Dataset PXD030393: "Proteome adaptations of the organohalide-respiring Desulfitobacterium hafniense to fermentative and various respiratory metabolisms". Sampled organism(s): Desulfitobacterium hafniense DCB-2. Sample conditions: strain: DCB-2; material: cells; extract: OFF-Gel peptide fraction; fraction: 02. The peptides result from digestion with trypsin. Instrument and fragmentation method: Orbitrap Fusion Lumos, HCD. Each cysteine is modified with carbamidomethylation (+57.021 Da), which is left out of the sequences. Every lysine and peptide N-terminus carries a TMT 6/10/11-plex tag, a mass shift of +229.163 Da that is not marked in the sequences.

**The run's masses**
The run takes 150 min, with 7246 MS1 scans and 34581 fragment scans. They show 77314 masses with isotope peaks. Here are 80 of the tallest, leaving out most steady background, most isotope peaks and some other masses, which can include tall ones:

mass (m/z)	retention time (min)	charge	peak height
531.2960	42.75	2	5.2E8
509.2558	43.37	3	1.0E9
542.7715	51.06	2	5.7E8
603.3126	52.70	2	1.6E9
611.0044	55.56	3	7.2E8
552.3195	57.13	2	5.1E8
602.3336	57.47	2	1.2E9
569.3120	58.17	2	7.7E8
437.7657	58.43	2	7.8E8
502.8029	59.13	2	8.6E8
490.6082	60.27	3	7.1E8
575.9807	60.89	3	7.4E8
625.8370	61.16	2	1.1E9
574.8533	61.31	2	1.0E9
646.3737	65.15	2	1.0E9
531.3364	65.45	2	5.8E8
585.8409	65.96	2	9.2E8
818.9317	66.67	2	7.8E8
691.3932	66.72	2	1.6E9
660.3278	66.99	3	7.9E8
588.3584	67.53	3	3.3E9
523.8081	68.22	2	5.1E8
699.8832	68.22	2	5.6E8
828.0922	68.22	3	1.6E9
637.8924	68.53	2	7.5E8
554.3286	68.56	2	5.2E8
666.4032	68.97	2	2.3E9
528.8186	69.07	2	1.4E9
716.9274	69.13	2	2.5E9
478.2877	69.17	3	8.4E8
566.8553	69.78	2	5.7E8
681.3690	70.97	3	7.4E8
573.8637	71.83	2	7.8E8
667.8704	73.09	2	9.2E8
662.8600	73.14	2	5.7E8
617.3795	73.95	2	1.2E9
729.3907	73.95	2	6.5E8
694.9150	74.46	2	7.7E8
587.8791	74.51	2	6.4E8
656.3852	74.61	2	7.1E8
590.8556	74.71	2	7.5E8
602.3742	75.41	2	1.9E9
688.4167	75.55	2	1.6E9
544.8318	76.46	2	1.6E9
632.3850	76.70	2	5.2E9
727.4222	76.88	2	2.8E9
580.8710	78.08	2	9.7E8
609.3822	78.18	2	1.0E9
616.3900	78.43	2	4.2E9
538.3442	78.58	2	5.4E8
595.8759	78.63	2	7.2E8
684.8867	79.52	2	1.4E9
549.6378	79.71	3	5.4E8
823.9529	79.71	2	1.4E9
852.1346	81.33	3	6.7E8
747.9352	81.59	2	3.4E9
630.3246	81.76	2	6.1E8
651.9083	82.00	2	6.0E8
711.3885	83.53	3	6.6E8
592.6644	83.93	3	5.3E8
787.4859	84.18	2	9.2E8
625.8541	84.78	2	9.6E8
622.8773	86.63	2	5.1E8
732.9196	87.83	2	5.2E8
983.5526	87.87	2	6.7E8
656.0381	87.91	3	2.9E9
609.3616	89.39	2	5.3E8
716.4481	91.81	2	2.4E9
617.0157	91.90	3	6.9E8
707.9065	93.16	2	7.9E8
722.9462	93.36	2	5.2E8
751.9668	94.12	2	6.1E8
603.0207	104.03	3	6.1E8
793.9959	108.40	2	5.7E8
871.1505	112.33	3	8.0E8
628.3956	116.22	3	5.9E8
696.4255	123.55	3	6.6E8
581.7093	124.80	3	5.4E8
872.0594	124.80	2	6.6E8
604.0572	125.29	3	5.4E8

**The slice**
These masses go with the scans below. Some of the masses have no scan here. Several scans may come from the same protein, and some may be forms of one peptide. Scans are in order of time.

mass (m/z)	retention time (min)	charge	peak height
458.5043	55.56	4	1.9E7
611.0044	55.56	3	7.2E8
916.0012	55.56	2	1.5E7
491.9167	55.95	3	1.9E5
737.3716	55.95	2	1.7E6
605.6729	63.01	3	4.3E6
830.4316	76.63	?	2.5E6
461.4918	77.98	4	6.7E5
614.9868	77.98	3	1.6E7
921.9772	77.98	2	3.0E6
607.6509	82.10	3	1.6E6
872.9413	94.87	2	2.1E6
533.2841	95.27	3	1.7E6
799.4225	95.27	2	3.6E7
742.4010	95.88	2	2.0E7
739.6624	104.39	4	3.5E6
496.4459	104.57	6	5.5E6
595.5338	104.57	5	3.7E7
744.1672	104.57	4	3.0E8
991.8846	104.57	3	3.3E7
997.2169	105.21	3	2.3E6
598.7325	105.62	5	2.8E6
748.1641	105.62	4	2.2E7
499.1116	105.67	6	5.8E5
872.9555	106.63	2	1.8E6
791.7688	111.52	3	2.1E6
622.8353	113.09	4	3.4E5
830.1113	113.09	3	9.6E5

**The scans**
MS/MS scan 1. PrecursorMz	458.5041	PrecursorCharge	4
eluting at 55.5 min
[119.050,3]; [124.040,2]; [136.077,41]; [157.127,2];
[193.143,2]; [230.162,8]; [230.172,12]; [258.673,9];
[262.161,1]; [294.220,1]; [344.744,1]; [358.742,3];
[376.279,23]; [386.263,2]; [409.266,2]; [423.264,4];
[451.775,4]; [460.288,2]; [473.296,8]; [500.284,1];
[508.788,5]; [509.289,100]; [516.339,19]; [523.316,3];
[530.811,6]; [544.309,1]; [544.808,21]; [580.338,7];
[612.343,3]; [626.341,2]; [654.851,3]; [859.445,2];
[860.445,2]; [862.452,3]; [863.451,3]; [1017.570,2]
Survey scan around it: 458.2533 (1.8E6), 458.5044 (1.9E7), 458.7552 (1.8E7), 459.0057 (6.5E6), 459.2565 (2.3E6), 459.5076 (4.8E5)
ID: KEEGDAYGM(ox)K
Posterior probability: 99%
Protein: Peptidoglycan-binding LysM (Dhaf_2242, B8FSR2)
Peak annotations:
- 376.279: y1
- 523.316: y2
- 262.161: y2^2
- 580.338: y3
- 294.220: b1^2
- 358.742: b2^2
- 423.264: b3^2
- 451.775: b4^2
- 1017.570: b5
- 509.289: b5^2
- 544.808: b6^2
- 626.341: b7^2
- 654.851: b8^2
- 230.162: y2-CH4SO^2
- 516.339: y3-CH4SO
- 500.284: b5-H2O^2
- 136.077: Y immonium
- 230.172: cleaved tag

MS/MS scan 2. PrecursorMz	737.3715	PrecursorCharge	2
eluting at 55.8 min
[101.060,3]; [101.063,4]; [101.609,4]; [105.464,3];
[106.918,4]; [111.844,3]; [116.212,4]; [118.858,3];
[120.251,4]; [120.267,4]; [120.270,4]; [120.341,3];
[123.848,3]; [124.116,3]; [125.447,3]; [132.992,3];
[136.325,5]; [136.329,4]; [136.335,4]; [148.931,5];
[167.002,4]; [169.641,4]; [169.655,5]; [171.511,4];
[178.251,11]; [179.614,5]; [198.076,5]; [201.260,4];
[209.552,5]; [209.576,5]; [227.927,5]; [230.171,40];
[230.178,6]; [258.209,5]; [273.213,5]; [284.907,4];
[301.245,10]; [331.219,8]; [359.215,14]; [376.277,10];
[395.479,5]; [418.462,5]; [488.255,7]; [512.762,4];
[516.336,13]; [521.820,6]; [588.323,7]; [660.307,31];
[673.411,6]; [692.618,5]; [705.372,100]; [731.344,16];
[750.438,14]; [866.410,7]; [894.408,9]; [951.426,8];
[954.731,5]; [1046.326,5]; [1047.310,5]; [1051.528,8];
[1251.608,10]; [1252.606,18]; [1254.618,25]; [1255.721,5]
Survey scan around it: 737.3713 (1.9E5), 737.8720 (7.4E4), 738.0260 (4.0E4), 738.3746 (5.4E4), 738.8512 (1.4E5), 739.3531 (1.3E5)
ID: EEGDAYGM(ox)K
Posterior probability: 99%
Protein: Peptidoglycan-binding LysM (Dhaf_2242, B8FSR2)
Peak annotations:
- 376.277: y1
- 359.215: b1
- 488.255: b2
- 660.307: b4
- 731.344: b5
- 894.408: b6
- 951.426: b7
- 516.336: y3-CH4SO
- 750.438: y5-CH4SO
- 1051.528: y8-CH4SO
- 331.219: a1
- 866.410: a6
- 705.372: parent-CH4SO^2
- 230.171: cleaved tag

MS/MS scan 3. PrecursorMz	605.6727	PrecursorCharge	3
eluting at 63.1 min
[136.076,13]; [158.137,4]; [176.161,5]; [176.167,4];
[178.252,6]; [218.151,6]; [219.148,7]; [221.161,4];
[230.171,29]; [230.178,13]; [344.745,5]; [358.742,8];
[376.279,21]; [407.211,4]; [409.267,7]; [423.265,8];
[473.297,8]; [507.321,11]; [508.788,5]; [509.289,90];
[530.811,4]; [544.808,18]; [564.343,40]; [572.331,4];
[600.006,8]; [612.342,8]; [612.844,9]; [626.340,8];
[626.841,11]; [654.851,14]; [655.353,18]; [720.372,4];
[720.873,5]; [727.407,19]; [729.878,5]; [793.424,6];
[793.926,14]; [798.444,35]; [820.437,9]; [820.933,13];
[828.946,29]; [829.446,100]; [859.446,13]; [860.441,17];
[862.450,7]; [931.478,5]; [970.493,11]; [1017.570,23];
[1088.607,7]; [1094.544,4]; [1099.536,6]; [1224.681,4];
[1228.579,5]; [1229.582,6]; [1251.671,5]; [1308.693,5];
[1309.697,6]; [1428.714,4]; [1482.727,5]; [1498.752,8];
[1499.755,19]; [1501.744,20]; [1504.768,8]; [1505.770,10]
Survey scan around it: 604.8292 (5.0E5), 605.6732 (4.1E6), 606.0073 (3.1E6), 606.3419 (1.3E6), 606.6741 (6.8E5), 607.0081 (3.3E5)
Against scan 1, this peptide measures about 15.99 Da lighter. Recurring here: that scan's b2^2, b3^2, b5, b5^2, b6^2, b7^2, b8^2 and y1. Shifted by that mass: scan 1's y2 to 507.321, y3 to 564.343.
ID: KEEGDAYGMK
Posterior probability: 99%
Protein: Peptidoglycan-binding LysM (Dhaf_2242, B8FSR2)
Peak annotations:
- 376.279: y1
- 507.321: y2
- 564.343: y3
- 727.407: y4
- 798.444: y5
- 970.493: y7
- 1099.536: y8
- 1228.579: y9
- 358.742: b2^2
- 423.265: b3^2
- 1017.570: b5
- 509.289: b5^2
- 1088.607: b6
- 544.808: b6^2
- 1251.671: b7
- 626.340: b7^2
- 1308.693: b8
- 654.851: b8^2
- 720.372: b9^2
- 136.076: Y immonium
- 230.171: cleaved tag
- 626.841: b7^2 13C
- 655.353: b8^2 13C
- 720.873: b9^2 13C
- 1229.582: y9 13C
- 1309.697: b8 13C

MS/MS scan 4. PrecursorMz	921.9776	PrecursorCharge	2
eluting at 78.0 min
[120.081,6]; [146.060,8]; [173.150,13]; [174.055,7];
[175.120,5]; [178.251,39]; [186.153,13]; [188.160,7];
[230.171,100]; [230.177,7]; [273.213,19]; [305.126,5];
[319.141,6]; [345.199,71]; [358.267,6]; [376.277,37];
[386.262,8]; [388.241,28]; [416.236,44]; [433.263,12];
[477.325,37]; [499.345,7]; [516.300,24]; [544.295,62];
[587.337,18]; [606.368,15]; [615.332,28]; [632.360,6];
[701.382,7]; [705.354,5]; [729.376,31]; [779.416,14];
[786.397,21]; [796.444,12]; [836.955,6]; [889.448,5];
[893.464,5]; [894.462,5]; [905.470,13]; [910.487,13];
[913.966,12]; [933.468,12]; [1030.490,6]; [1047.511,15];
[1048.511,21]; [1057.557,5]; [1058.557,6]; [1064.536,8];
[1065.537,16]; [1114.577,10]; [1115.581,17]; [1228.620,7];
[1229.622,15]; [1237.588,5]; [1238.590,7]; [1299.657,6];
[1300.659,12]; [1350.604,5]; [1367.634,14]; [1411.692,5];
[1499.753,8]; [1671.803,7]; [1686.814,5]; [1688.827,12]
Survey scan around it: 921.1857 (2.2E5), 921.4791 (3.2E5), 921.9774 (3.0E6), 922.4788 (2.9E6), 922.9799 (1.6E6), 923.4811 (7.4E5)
ID: DAQANGFNW(kyn)ETK
Posterior probability: 90%
Protein: Peptidoglycan-binding LysM (Dhaf_2242, B8FSR2)
Peak annotations:
- 376.277: y1
- 477.325: y2
- 606.368: y3
- 796.444: y4
- 910.487: y5
- 1057.557: y6
- 1114.577: y7
- 1228.620: y8
- 1299.657: y9
- 345.199: b1
- 416.236: b2
- 544.295: b3
- 615.332: b4
- 729.376: b5
- 786.397: b6
- 933.468: b7
- 1047.511: b8
- 1237.588: b9
- 358.267: y1-H2O
- 779.416: y4-NH3
- 893.464: y5-NH3
- 705.354: y10-H2O^2
- 1030.490: b8-NH3
- 388.241: a2
- 516.300: a3
- 587.337: a4
- 701.382: a5
- 905.470: a7
- 305.126: internal-NW(kyn)
- 319.141: internal-NGF
- 120.081: F immonium
- 230.171: cleaved tag
- 894.462: y5-NH3 13C

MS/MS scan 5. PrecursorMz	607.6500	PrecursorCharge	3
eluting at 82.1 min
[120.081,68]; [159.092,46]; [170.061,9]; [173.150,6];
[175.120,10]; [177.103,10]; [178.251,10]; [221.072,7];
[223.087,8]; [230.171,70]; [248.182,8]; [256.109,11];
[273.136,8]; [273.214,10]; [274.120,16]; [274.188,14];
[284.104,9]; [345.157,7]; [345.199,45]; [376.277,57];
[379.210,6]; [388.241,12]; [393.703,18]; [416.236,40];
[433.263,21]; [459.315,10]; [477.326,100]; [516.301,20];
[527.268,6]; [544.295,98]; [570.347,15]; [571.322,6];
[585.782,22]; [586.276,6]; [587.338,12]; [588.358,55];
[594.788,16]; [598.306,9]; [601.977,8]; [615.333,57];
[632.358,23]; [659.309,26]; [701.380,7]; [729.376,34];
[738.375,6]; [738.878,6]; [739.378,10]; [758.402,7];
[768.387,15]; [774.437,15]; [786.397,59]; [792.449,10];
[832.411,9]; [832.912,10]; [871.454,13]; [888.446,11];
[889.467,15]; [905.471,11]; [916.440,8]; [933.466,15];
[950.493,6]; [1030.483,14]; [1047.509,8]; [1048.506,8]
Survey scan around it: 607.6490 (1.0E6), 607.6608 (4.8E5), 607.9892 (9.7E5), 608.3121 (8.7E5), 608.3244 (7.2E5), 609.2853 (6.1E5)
Relative to scan 4, this peptide measures about 22.01 Da lighter. The peaks in common include scan 4's b3, b4, b5, b6, b7, b8, y1 and y2. Shifted by that mass: scan 4's y4 to 774.437.
ID: DAQANGFNWE(-h2o)TK
Posterior probability: 90%
Protein: Peptidoglycan-binding LysM (Dhaf_2242, B8FSR2)
Peak annotations:
- 376.277: y1
- 477.326: y2
- 588.358: y3
- 774.437: y4
- 738.878: y11^2
- 345.199: b1
- 416.236: b2
- 544.295: b3
- 615.333: b4
- 729.376: b5
- 786.397: b6
- 933.466: b7
- 1047.509: b8
- 459.315: y2-H2O
- 570.347: y3-H2O
- 379.210: y4-NH3^2
- 871.454: y5-NH3
- 527.268: b3-NH3
- 598.306: b4-NH3
- 768.387: b6-H2O
- 916.440: b7-NH3
- 1030.483: b8-NH3
- 388.241: a2
- 516.301: a3
- 587.338: a4
- 701.380: a5
- 758.402: a6
- 905.471: a7
- 601.977: parent-NH3^3
- 120.081: F immonium
- 159.092: W immonium
- 230.171: cleaved tag
- 739.378: y11^2 13C
- 1048.506: b8 13C

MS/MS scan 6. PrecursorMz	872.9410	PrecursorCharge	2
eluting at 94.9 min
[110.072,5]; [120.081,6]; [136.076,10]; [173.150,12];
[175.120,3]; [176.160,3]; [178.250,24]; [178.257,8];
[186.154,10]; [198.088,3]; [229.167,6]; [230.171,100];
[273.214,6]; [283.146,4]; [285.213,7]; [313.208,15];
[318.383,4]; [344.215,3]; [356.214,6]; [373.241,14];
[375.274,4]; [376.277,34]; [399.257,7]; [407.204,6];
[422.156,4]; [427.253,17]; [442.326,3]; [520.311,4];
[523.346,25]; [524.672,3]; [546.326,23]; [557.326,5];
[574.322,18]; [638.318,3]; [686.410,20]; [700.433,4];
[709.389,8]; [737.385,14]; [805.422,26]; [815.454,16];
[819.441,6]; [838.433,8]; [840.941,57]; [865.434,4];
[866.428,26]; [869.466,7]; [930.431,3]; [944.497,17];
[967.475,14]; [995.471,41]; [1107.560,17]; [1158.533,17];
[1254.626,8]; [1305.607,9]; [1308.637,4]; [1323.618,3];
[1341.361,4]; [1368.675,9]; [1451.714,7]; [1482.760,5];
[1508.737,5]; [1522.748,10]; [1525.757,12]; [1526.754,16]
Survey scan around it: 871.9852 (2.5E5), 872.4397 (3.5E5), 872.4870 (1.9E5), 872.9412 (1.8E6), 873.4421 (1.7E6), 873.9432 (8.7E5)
ID: M(ox)NFYEEYFK
Posterior probability: 99%
Protein: Peptidoglycan-binding LysM (Dhaf_2242, B8FSR2)
Peak annotations:
- 376.277: y1
- 523.346: y2
- 686.410: y3
- 815.454: y4
- 944.497: y5
- 1107.560: y6
- 1254.626: y7
- 1368.675: y8
- 638.318: b3
- 930.431: b5
- 427.253: b2-CH4SO
- 574.322: b3-CH4SO
- 737.385: b4-CH4SO
- 866.428: b5-CH4SO
- 995.471: b6-CH4SO
- 1158.533: b7-CH4SO
- 1305.607: b8-CH4SO
- 840.941: parent-CH4SO^2
- 422.156: internal-YEE
- 120.081: F immonium
- 136.076: Y immonium
- 230.171: cleaved tag

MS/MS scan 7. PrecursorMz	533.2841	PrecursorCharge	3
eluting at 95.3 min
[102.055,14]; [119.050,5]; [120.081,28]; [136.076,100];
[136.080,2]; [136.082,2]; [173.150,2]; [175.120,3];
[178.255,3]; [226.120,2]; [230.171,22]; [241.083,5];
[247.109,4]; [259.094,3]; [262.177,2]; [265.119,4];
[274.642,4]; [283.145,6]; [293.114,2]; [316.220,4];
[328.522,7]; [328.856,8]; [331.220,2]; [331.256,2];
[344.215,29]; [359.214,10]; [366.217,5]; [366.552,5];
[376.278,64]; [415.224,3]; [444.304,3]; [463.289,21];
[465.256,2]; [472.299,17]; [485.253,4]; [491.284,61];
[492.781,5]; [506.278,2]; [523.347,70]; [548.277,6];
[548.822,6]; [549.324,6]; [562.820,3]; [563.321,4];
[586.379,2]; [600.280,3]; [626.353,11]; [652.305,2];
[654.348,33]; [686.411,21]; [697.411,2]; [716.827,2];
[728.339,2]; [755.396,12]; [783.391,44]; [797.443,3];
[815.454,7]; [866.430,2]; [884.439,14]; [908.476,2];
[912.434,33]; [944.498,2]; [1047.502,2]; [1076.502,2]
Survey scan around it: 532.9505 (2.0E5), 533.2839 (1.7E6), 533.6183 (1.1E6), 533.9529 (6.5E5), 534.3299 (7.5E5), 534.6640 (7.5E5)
Against scan 6, this peptide measures about 147.04 Da lighter. Recurring here: scan 6's y1, y2, y3, y4 and y5. Shifted by that mass: scan 6's b3 to 491.284 (b2 here), b5 to 783.391 (b4 here).
ID: NFYEEYFK
Posterior probability: 99%
Protein: Peptidoglycan-binding LysM (Dhaf_2242, B8FSR2)
Peak annotations:
- 376.278: y1
- 523.347: y2
- 262.177: y2^2
- 686.411: y3
- 815.454: y4
- 944.498: y5
- 344.215: b1
- 491.284: b2
- 654.348: b3
- 783.391: b4
- 912.434: b5
- 797.443: y4-H2O
- 316.220: a1
- 463.289: a2
- 626.353: a3
- 755.396: a4
- 884.439: a5
- 241.083: internal-EE-H2O
- 259.094: internal-EE
- 265.119: internal-YE-CO
- 293.114: internal-YE
- 102.055: E immonium
- 120.081: F immonium
- 136.076: Y immonium
- 230.171: cleaved tag

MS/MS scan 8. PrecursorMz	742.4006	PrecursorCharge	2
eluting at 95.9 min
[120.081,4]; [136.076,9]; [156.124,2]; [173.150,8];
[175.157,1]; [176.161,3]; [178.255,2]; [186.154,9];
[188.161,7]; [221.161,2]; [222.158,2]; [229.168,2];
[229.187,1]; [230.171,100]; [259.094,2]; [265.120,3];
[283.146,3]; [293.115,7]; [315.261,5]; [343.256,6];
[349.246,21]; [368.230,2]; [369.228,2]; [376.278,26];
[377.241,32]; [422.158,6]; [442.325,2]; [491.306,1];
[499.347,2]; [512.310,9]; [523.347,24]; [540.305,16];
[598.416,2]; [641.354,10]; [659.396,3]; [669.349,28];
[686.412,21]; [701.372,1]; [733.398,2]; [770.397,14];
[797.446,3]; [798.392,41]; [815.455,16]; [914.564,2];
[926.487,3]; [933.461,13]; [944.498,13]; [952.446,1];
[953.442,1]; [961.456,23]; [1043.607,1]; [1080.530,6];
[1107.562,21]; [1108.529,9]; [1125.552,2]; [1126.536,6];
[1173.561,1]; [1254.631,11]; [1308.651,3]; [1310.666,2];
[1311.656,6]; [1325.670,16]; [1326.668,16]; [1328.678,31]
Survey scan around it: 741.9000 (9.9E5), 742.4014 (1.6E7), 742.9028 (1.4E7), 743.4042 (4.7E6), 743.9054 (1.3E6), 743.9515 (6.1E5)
Against scan 7, the neutral mass is about 114.04 Da lighter. The peaks in common include scan 7's y1, y2, y3, y4 and y5. Shifted by that mass: scan 7's b2 to 377.241 (b1 here), b3 to 540.305 (b2 here), b4 to 669.349 (b3 here), b5 to 798.392 (b4 here).
ID: FYEEYFK
Posterior probability: 99%
Protein: Peptidoglycan-binding LysM (Dhaf_2242, B8FSR2)
Peak annotations:
- 376.278: y1
- 523.347: y2
- 686.412: y3
- 815.455: y4
- 944.498: y5
- 1107.562: y6
- 377.241: b1
- 540.305: b2
- 669.349: b3
- 798.392: b4
- 961.456: b5
- 1108.529: b6
- 797.446: y4-H2O
- 926.487: y5-H2O
- 349.246: a1
- 512.310: a2
- 641.354: a3
- 770.397: a4
- 933.461: a5
- 1080.530: a6
- 733.398: parent-H2O^2
- 259.094: internal-EE
- 265.120: internal-YE-CO
- 293.115: internal-YE
- 422.158: internal-YEE
- 120.081: F immonium
- 136.076: Y immonium
- 230.171: cleaved tag

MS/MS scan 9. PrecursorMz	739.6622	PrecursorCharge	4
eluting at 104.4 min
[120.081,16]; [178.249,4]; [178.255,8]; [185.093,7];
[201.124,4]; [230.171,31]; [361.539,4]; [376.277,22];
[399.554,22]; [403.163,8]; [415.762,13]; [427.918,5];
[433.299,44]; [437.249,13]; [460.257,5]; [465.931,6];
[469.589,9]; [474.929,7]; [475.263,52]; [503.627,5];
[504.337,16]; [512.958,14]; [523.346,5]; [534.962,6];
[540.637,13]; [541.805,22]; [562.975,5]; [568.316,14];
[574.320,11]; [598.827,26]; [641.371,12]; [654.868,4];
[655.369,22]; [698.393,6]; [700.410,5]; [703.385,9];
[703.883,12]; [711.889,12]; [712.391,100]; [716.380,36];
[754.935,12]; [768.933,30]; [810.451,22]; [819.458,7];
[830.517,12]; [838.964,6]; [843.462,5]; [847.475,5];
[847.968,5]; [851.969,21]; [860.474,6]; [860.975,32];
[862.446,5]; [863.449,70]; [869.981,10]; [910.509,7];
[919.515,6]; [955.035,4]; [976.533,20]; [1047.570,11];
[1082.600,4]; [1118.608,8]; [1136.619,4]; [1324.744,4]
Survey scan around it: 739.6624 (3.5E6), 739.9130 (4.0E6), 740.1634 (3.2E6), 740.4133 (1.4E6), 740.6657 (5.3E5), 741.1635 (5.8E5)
ID: QKDHDNLNITTVAALFD(-h2o)DAGK
Posterior probability: 45%
Also possible: QKDHDNLNITTVAALFDD(-h2o)AGK (40%)
The peaks do not settle the modification site.
Protein: Peptidoglycan-binding LysM (Dhaf_2242, B8FSR2)
Peak annotations for the leading candidate:
- 376.277: y1
- 433.299: y2
- 504.337: y3
- 716.380: y5
- 863.449: y6
- 976.533: y7
- 1047.570: y8
- 1118.608: y9
- 830.517: b3
- 415.762: b3^2
- 1082.600: b5
- 541.805: b5^2
- 361.539: b5^3
- 598.827: b6^2
- 399.554: b6^3
- 655.369: b7^2
- 437.249: b7^3
- 712.391: b8^2
- 475.263: b8^3
- 768.933: b9^2
- 512.958: b9^3
- 819.458: b10^2
- 869.981: b11^2
- 919.515: b12^2
- 955.035: b13^2
- 698.393: b15^3
- 703.385: b8-H2O^2
- 703.883: b8-NH3^2
- 810.451: b10-H2O^2
- 860.975: b11-H2O^2
- 910.509: b12-H2O^2
- 201.124: internal-TV
- 120.081: F immonium
- 230.171: cleaved tag

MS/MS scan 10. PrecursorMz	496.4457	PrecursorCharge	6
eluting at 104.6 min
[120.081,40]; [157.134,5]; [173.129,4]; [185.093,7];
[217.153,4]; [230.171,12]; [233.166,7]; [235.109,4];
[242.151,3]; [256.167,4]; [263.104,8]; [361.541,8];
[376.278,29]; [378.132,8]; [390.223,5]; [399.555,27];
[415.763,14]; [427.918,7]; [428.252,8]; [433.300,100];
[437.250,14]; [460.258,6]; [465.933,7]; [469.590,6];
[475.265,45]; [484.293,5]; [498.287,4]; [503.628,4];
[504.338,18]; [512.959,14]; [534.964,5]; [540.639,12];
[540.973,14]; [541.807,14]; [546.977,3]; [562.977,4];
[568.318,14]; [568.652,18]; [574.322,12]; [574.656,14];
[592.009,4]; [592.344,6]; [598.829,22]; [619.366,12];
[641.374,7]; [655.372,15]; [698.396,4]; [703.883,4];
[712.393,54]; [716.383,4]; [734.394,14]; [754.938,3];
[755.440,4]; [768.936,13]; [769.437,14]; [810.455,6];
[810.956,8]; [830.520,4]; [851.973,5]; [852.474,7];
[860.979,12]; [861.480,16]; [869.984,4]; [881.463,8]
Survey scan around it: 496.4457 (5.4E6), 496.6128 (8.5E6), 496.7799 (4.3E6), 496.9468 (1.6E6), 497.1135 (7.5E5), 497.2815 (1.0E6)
ID: QKDHDNLNITTVAALFDDAGK
Posterior probability: 99%
Protein: Peptidoglycan-binding LysM (Dhaf_2242, B8FSR2)
Peak annotations:
- 376.278: y1
- 433.300: y2
- 217.153: y2^2
- 504.338: y3
- 619.366: y4
- 734.394: y5
- 881.463: y6
- 830.520: b3
- 415.763: b3^2
- 484.293: b4^2
- 541.807: b5^2
- 361.541: b5^3
- 598.829: b6^2
- 399.555: b6^3
- 655.372: b7^2
- 437.250: b7^3
- 712.393: b8^2
- 475.265: b8^3
- 768.936: b9^2
- 512.959: b9^3
- 869.984: b11^2
- 698.396: b15^3
- 716.383: y5-H2O
- 703.883: b8-NH3^2
- 810.455: b10-H2O^2
- 860.979: b11-H2O^2
- 235.109: internal-FD-CO
- 242.151: internal-VAA
- 256.167: internal-AAL
- 263.104: internal-FD
- 378.132: internal-FDD
- 120.081: F immonium
- 230.171: cleaved tag
- 769.437: b9^2 13C
- 810.956: b10-H2O^2 13C
- 861.480: b11-H2O^2 13C

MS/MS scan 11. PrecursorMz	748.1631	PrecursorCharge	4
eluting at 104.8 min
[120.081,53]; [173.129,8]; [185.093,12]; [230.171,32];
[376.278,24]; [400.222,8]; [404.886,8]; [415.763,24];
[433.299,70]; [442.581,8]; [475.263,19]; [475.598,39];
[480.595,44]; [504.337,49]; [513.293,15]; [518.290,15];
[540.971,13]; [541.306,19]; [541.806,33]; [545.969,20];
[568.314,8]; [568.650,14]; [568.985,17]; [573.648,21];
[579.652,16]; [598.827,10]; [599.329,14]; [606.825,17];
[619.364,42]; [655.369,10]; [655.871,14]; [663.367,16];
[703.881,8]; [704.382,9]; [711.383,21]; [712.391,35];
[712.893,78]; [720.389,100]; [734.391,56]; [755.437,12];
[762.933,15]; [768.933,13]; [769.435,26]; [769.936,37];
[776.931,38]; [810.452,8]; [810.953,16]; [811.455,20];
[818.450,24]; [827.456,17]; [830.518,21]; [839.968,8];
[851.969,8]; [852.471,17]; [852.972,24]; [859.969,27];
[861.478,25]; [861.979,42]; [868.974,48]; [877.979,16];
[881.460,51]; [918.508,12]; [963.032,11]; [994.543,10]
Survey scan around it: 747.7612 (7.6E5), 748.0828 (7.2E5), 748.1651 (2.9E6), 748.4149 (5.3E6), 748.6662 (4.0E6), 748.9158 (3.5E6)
ID: QKDH(ox)DNLNITTVAALFDDAGK
Posterior probability: 45%
Protein: Peptidoglycan-binding LysM (Dhaf_2242, B8FSR2), if the peptide is right
Peak annotations:
- 376.278: y1
- 433.299: y2
- 504.337: y3
- 619.364: y4
- 734.391: y5
- 881.460: y6
- 994.543: y7
- 830.518: b3
- 415.763: b3^2
- 606.825: b6^2
- 404.886: b6^3
- 663.367: b7^2
- 442.581: b7^3
- 720.389: b8^2
- 480.595: b8^3
- 776.931: b9^2
- 518.290: b9^3
- 827.456: b10^2
- 877.979: b11^2
- 963.032: b13^2
- 711.383: b8-H2O^2
- 818.450: b10-H2O^2
- 868.974: b11-H2O^2
- 918.508: b12-H2O^2
- 120.081: F immonium
- 230.171: cleaved tag

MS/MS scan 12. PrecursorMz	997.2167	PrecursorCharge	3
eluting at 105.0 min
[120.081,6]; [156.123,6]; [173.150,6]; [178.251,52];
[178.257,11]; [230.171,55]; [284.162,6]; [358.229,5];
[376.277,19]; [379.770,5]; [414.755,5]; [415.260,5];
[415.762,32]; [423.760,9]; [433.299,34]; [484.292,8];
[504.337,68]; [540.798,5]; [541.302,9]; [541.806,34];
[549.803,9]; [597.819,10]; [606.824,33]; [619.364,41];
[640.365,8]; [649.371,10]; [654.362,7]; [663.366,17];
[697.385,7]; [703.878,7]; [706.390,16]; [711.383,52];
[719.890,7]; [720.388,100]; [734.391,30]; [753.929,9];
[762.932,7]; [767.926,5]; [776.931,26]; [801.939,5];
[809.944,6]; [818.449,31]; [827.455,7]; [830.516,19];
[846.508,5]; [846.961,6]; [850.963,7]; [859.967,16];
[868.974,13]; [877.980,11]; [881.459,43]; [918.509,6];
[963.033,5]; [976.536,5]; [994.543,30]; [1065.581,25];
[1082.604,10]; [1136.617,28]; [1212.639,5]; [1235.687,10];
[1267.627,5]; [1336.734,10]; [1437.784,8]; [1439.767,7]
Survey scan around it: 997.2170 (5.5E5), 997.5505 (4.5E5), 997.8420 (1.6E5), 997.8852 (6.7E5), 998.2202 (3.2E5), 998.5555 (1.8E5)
ID: not identified

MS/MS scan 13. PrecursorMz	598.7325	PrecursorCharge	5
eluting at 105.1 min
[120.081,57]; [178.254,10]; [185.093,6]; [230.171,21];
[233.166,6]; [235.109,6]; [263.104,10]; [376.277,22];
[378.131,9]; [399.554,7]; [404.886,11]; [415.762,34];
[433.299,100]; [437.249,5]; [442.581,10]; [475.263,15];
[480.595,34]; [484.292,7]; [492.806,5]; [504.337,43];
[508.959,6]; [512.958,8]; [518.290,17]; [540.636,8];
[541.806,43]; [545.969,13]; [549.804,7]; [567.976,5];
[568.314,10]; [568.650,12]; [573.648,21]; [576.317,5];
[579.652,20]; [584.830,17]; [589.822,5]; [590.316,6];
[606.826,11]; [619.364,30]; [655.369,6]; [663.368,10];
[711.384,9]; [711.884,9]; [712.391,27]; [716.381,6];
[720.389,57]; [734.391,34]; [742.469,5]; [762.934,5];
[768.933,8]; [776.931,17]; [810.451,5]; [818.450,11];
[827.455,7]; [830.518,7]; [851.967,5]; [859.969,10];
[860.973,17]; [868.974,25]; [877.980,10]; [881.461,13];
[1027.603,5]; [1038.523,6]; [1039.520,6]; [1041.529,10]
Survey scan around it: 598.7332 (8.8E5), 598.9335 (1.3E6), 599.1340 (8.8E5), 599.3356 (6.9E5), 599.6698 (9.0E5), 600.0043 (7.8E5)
ID: QKDH(ox)DNLNITTVAALFDDAGK
Posterior probability: 45%
Protein: Peptidoglycan-binding LysM (Dhaf_2242, B8FSR2), if the peptide is right
Peak annotations:
- 376.277: y1
- 433.299: y2
- 504.337: y3
- 619.364: y4
- 734.391: y5
- 881.461: y6
- 830.518: b3
- 415.762: b3^2
- 549.804: b5^2
- 606.826: b6^2
- 404.886: b6^3
- 663.368: b7^2
- 442.581: b7^3
- 720.389: b8^2
- 480.595: b8^3
- 776.931: b9^2
- 518.290: b9^3
- 827.455: b10^2
- 877.980: b11^2
- 716.381: y5-H2O
- 711.384: b8-H2O^2
- 818.450: b10-H2O^2
- 868.974: b11-H2O^2
- 235.109: internal-FD-CO
- 263.104: internal-FD
- 378.131: internal-FDD
- 120.081: F immonium
- 230.171: cleaved tag
- 711.884: b8-H2O^2 13C

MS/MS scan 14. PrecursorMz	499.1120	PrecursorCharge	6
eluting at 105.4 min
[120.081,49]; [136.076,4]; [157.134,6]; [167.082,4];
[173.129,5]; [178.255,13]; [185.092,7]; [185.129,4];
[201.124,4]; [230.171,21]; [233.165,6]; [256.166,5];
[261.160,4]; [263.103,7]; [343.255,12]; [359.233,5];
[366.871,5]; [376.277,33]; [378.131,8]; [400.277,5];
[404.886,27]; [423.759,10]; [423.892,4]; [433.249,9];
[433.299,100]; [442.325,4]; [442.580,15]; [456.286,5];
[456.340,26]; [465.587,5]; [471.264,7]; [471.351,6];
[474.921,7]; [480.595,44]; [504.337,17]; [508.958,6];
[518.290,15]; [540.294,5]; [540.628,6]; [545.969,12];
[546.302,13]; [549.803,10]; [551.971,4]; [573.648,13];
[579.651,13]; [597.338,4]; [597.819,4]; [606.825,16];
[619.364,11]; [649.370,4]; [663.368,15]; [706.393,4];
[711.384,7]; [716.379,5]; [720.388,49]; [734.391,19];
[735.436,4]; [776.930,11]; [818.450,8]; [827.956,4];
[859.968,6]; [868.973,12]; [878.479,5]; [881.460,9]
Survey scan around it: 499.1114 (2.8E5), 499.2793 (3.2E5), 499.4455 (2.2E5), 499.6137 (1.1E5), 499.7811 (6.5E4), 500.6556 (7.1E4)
Compared with scan 10, this peptide measures about 16.00 Da heavier. Recurring here: that scan's y1, y2, y3, y4, y5 and y6. Moved by the same mass, divided by the ion's charge: scan 10's b5^2 to 549.803, b5^3 to 366.871, b6^2 to 606.825, b6^3 to 404.886, b7^2 to 663.368.
ID: QKDH(ox)DNLNITTVAALFDDAGK
Posterior probability: 60%
Protein: Peptidoglycan-binding LysM (Dhaf_2242, B8FSR2), if the peptide is right
Peak annotations:
- 376.277: y1
- 433.299: y2
- 504.337: y3
- 619.364: y4
- 734.391: y5
- 881.460: y6
- 549.803: b5^2
- 366.871: b5^3
- 606.825: b6^2
- 404.886: b6^3
- 663.368: b7^2
- 442.580: b7^3
- 720.388: b8^2
- 480.595: b8^3
- 776.930: b9^2
- 518.290: b9^3
- 551.971: b10^3
- 716.379: y5-H2O
- 597.819: b6-H2O^2
- 711.384: b8-H2O^2
- 818.450: b10-H2O^2
- 868.973: b11-H2O^2
- 157.134: internal-AL-CO
- 173.129: internal-TV-CO
- 185.129: internal-AL
- 201.124: internal-TV
- 233.165: internal-LF-CO
- 256.166: internal-AAL
- 261.160: internal-LF
- 263.103: internal-FD
- 378.131: internal-FDD
- 120.081: F immonium
- 230.171: cleaved tag

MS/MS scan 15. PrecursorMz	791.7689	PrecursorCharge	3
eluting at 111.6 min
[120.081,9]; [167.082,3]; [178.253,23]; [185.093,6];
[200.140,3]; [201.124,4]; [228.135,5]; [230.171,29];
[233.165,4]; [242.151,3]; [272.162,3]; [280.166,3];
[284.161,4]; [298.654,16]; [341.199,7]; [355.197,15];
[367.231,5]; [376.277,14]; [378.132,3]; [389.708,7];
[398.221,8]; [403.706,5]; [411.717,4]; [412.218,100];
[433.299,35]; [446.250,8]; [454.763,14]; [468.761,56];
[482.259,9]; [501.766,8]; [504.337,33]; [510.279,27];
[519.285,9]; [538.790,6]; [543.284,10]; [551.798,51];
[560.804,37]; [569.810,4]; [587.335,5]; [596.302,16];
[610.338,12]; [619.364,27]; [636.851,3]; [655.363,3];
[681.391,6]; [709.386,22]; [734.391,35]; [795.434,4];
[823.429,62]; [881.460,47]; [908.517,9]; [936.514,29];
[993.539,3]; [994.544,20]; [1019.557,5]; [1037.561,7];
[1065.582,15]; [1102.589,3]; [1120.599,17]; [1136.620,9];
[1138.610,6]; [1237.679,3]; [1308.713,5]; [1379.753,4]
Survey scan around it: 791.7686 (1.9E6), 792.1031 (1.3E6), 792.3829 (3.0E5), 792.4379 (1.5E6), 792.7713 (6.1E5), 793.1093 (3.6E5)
Relative to scan 10, the neutral mass is about 600.35 Da lighter. The peaks in common include that scan's y1, y2, y3, y4, y5 and y6. Moved by the same mass, divided by the ion's charge: that scan's b6^2 to 298.654 (b3^2 here), b7^2 to 355.197 (b4^2 here), b8^2 to 412.218 (b5^2 here), b9^2 to 468.761 (b6^2 here), b11^2 to 569.810 (b8^2 here).
ID: HDNLNITTVAALFDDAGK
Posterior probability: 99%
Protein: Peptidoglycan-binding LysM (Dhaf_2242, B8FSR2)
Peak annotations:
- 376.277: y1
- 433.299: y2
- 504.337: y3
- 619.364: y4
- 734.391: y5
- 881.460: y6
- 994.544: y7
- 1065.582: y8
- 1136.620: y9
- 367.231: b1
- 482.259: b2
- 596.302: b3
- 298.654: b3^2
- 709.386: b4
- 355.197: b4^2
- 823.429: b5
- 412.218: b5^2
- 936.514: b6
- 468.761: b6^2
- 1037.561: b7
- 519.285: b7^2
- 1138.610: b8
- 569.810: b8^2
- 1237.679: b9
- 1308.713: b10
- 1379.753: b11
- 403.706: b5-NH3^2
- 1019.557: b7-H2O
- 510.279: b7-H2O^2
- 1120.599: b8-H2O
- 560.804: b8-H2O^2
- 610.338: b9-H2O^2
- 681.391: a4
- 795.434: a5
- 908.517: a6
- 200.140: internal-NL-CO
- 201.124: internal-TV
- 228.135: internal-NL
- 242.151: internal-VAA
- 272.162: internal-TVA
- 378.132: internal-FDD
- 120.081: F immonium
- 230.171: cleaved tag

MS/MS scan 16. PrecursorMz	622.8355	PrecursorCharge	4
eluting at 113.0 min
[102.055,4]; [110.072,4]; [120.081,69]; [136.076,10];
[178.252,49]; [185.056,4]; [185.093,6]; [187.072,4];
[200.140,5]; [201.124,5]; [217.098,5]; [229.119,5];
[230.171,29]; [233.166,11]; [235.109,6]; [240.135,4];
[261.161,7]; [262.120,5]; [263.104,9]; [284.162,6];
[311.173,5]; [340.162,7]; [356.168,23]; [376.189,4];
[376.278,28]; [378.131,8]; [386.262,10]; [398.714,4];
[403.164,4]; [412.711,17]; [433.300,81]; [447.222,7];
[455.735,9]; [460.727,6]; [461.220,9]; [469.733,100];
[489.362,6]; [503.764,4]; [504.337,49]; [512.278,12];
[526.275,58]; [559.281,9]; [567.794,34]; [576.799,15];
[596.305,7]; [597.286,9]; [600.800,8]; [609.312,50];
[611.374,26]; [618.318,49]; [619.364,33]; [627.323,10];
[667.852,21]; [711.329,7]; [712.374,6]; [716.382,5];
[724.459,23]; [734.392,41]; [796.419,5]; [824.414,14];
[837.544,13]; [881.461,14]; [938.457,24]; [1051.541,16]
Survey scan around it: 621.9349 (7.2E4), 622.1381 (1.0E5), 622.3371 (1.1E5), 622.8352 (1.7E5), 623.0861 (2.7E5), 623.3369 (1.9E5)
Compared with scan 15, the neutral mass is about 115.03 Da heavier. Recurring here: scan 15's y1, y2, y3, y4, y5 and y6. Shifted by that mass, divided by the ion's charge: scan 15's b2 to 597.286 (b3 here), b3 to 711.329 (b4 here), b3^2 to 356.168 (b4^2 here), b4 to 824.414 (b5 here), b4^2 to 412.711 (b5^2 here).
ID: DHDNLNITTVAALFDDAGK
Posterior probability: 99%
Protein: Peptidoglycan-binding LysM (Dhaf_2242, B8FSR2)
Peak annotations:
- 376.278: y1
- 433.300: y2
- 504.337: y3
- 619.364: y4
- 734.392: y5
- 881.461: y6
- 597.286: b3
- 711.329: b4
- 356.168: b4^2
- 824.414: b5
- 412.711: b5^2
- 938.457: b6
- 469.733: b6^2
- 1051.541: b7
- 526.275: b7^2
- 576.799: b8^2
- 627.323: b9^2
- 712.374: b11^2
- 716.382: y5-H2O
- 460.727: b6-H2O^2
- 461.220: b6-NH3^2
- 567.794: b8-H2O^2
- 618.318: b9-H2O^2
- 667.852: b10-H2O^2
- 796.419: a5
- 187.072: internal-DA
- 201.124: internal-TV
- 233.166: internal-LF-CO
- 235.109: internal-FD-CO
- 261.161: internal-LF
- 263.104: internal-FD
- 376.189: internal-LFD
- 378.131: internal-FDD
- 110.072: H immonium
- 120.081: F immonium
- 230.171: cleaved tag

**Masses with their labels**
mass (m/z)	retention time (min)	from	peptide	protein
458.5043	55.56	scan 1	KEEGDAYGM(ox)K	Peptidoglycan-binding LysM (B8FSR2)
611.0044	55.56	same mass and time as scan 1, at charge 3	KEEGDAYGM(ox)K	Peptidoglycan-binding LysM (B8FSR2)
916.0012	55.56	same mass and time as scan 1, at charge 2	KEEGDAYGM(ox)K	Peptidoglycan-binding LysM (B8FSR2)
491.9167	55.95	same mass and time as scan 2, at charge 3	EEGDAYGM(ox)K	Peptidoglycan-binding LysM (B8FSR2)
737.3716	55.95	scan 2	EEGDAYGM(ox)K	Peptidoglycan-binding LysM (B8FSR2)
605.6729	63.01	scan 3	KEEGDAYGMK	Peptidoglycan-binding LysM (B8FSR2)
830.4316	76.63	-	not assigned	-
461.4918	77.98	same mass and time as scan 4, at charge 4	DAQANGFNW(kyn)ETK	Peptidoglycan-binding LysM (B8FSR2)
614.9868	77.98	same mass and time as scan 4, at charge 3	DAQANGFNW(kyn)ETK	Peptidoglycan-binding LysM (B8FSR2)
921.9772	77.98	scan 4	DAQANGFNW(kyn)ETK	Peptidoglycan-binding LysM (B8FSR2)
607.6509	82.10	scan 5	DAQANGFNWE(-h2o)TK	Peptidoglycan-binding LysM (B8FSR2)
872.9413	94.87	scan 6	M(ox)NFYEEYFK	Peptidoglycan-binding LysM (B8FSR2)
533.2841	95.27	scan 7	NFYEEYFK	Peptidoglycan-binding LysM (B8FSR2)
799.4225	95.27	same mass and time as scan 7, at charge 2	NFYEEYFK	Peptidoglycan-binding LysM (B8FSR2)
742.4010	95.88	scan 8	FYEEYFK	Peptidoglycan-binding LysM (B8FSR2)
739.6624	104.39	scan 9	QKDHDNLNITTVAALFD(-h2o)DAGK (site uncertain)	Peptidoglycan-binding LysM (B8FSR2)
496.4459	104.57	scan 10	QKDHDNLNITTVAALFDDAGK	Peptidoglycan-binding LysM (B8FSR2)
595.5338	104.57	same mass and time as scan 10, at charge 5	QKDHDNLNITTVAALFDDAGK	Peptidoglycan-binding LysM (B8FSR2)
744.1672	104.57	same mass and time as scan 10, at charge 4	QKDHDNLNITTVAALFDDAGK	Peptidoglycan-binding LysM (B8FSR2)
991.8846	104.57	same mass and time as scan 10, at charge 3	QKDHDNLNITTVAALFDDAGK	Peptidoglycan-binding LysM (B8FSR2)
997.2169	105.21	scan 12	not assigned	-
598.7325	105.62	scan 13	QKDH(ox)DNLNITTVAALFDDAGK (only a guess)	Peptidoglycan-binding LysM (B8FSR2), if the peptide is right
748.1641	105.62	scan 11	QKDH(ox)DNLNITTVAALFDDAGK (only a guess)	Peptidoglycan-binding LysM (B8FSR2), if the peptide is right
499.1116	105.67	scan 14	QKDH(ox)DNLNITTVAALFDDAGK (uncertain)	Peptidoglycan-binding LysM (B8FSR2), if the peptide is right
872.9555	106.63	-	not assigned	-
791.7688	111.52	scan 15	HDNLNITTVAALFDDAGK	Peptidoglycan-binding LysM (B8FSR2)
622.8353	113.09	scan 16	DHDNLNITTVAALFDDAGK	Peptidoglycan-binding LysM (B8FSR2)
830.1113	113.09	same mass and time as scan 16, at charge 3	DHDNLNITTVAALFDDAGK	Peptidoglycan-binding LysM (B8FSR2)

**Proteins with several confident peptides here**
- Scans 1, 2, 3, 4, 5, 6, 7, 8, 9, 10, 15 and 16: 9 peptides of Peptidoglycan-binding LysM (Dhaf_2242, B8FSR2). These scans cover residues 158-178, 210-231 and 244-252 of its 334 residues. Scans 11, 13 and 14 may belong here too.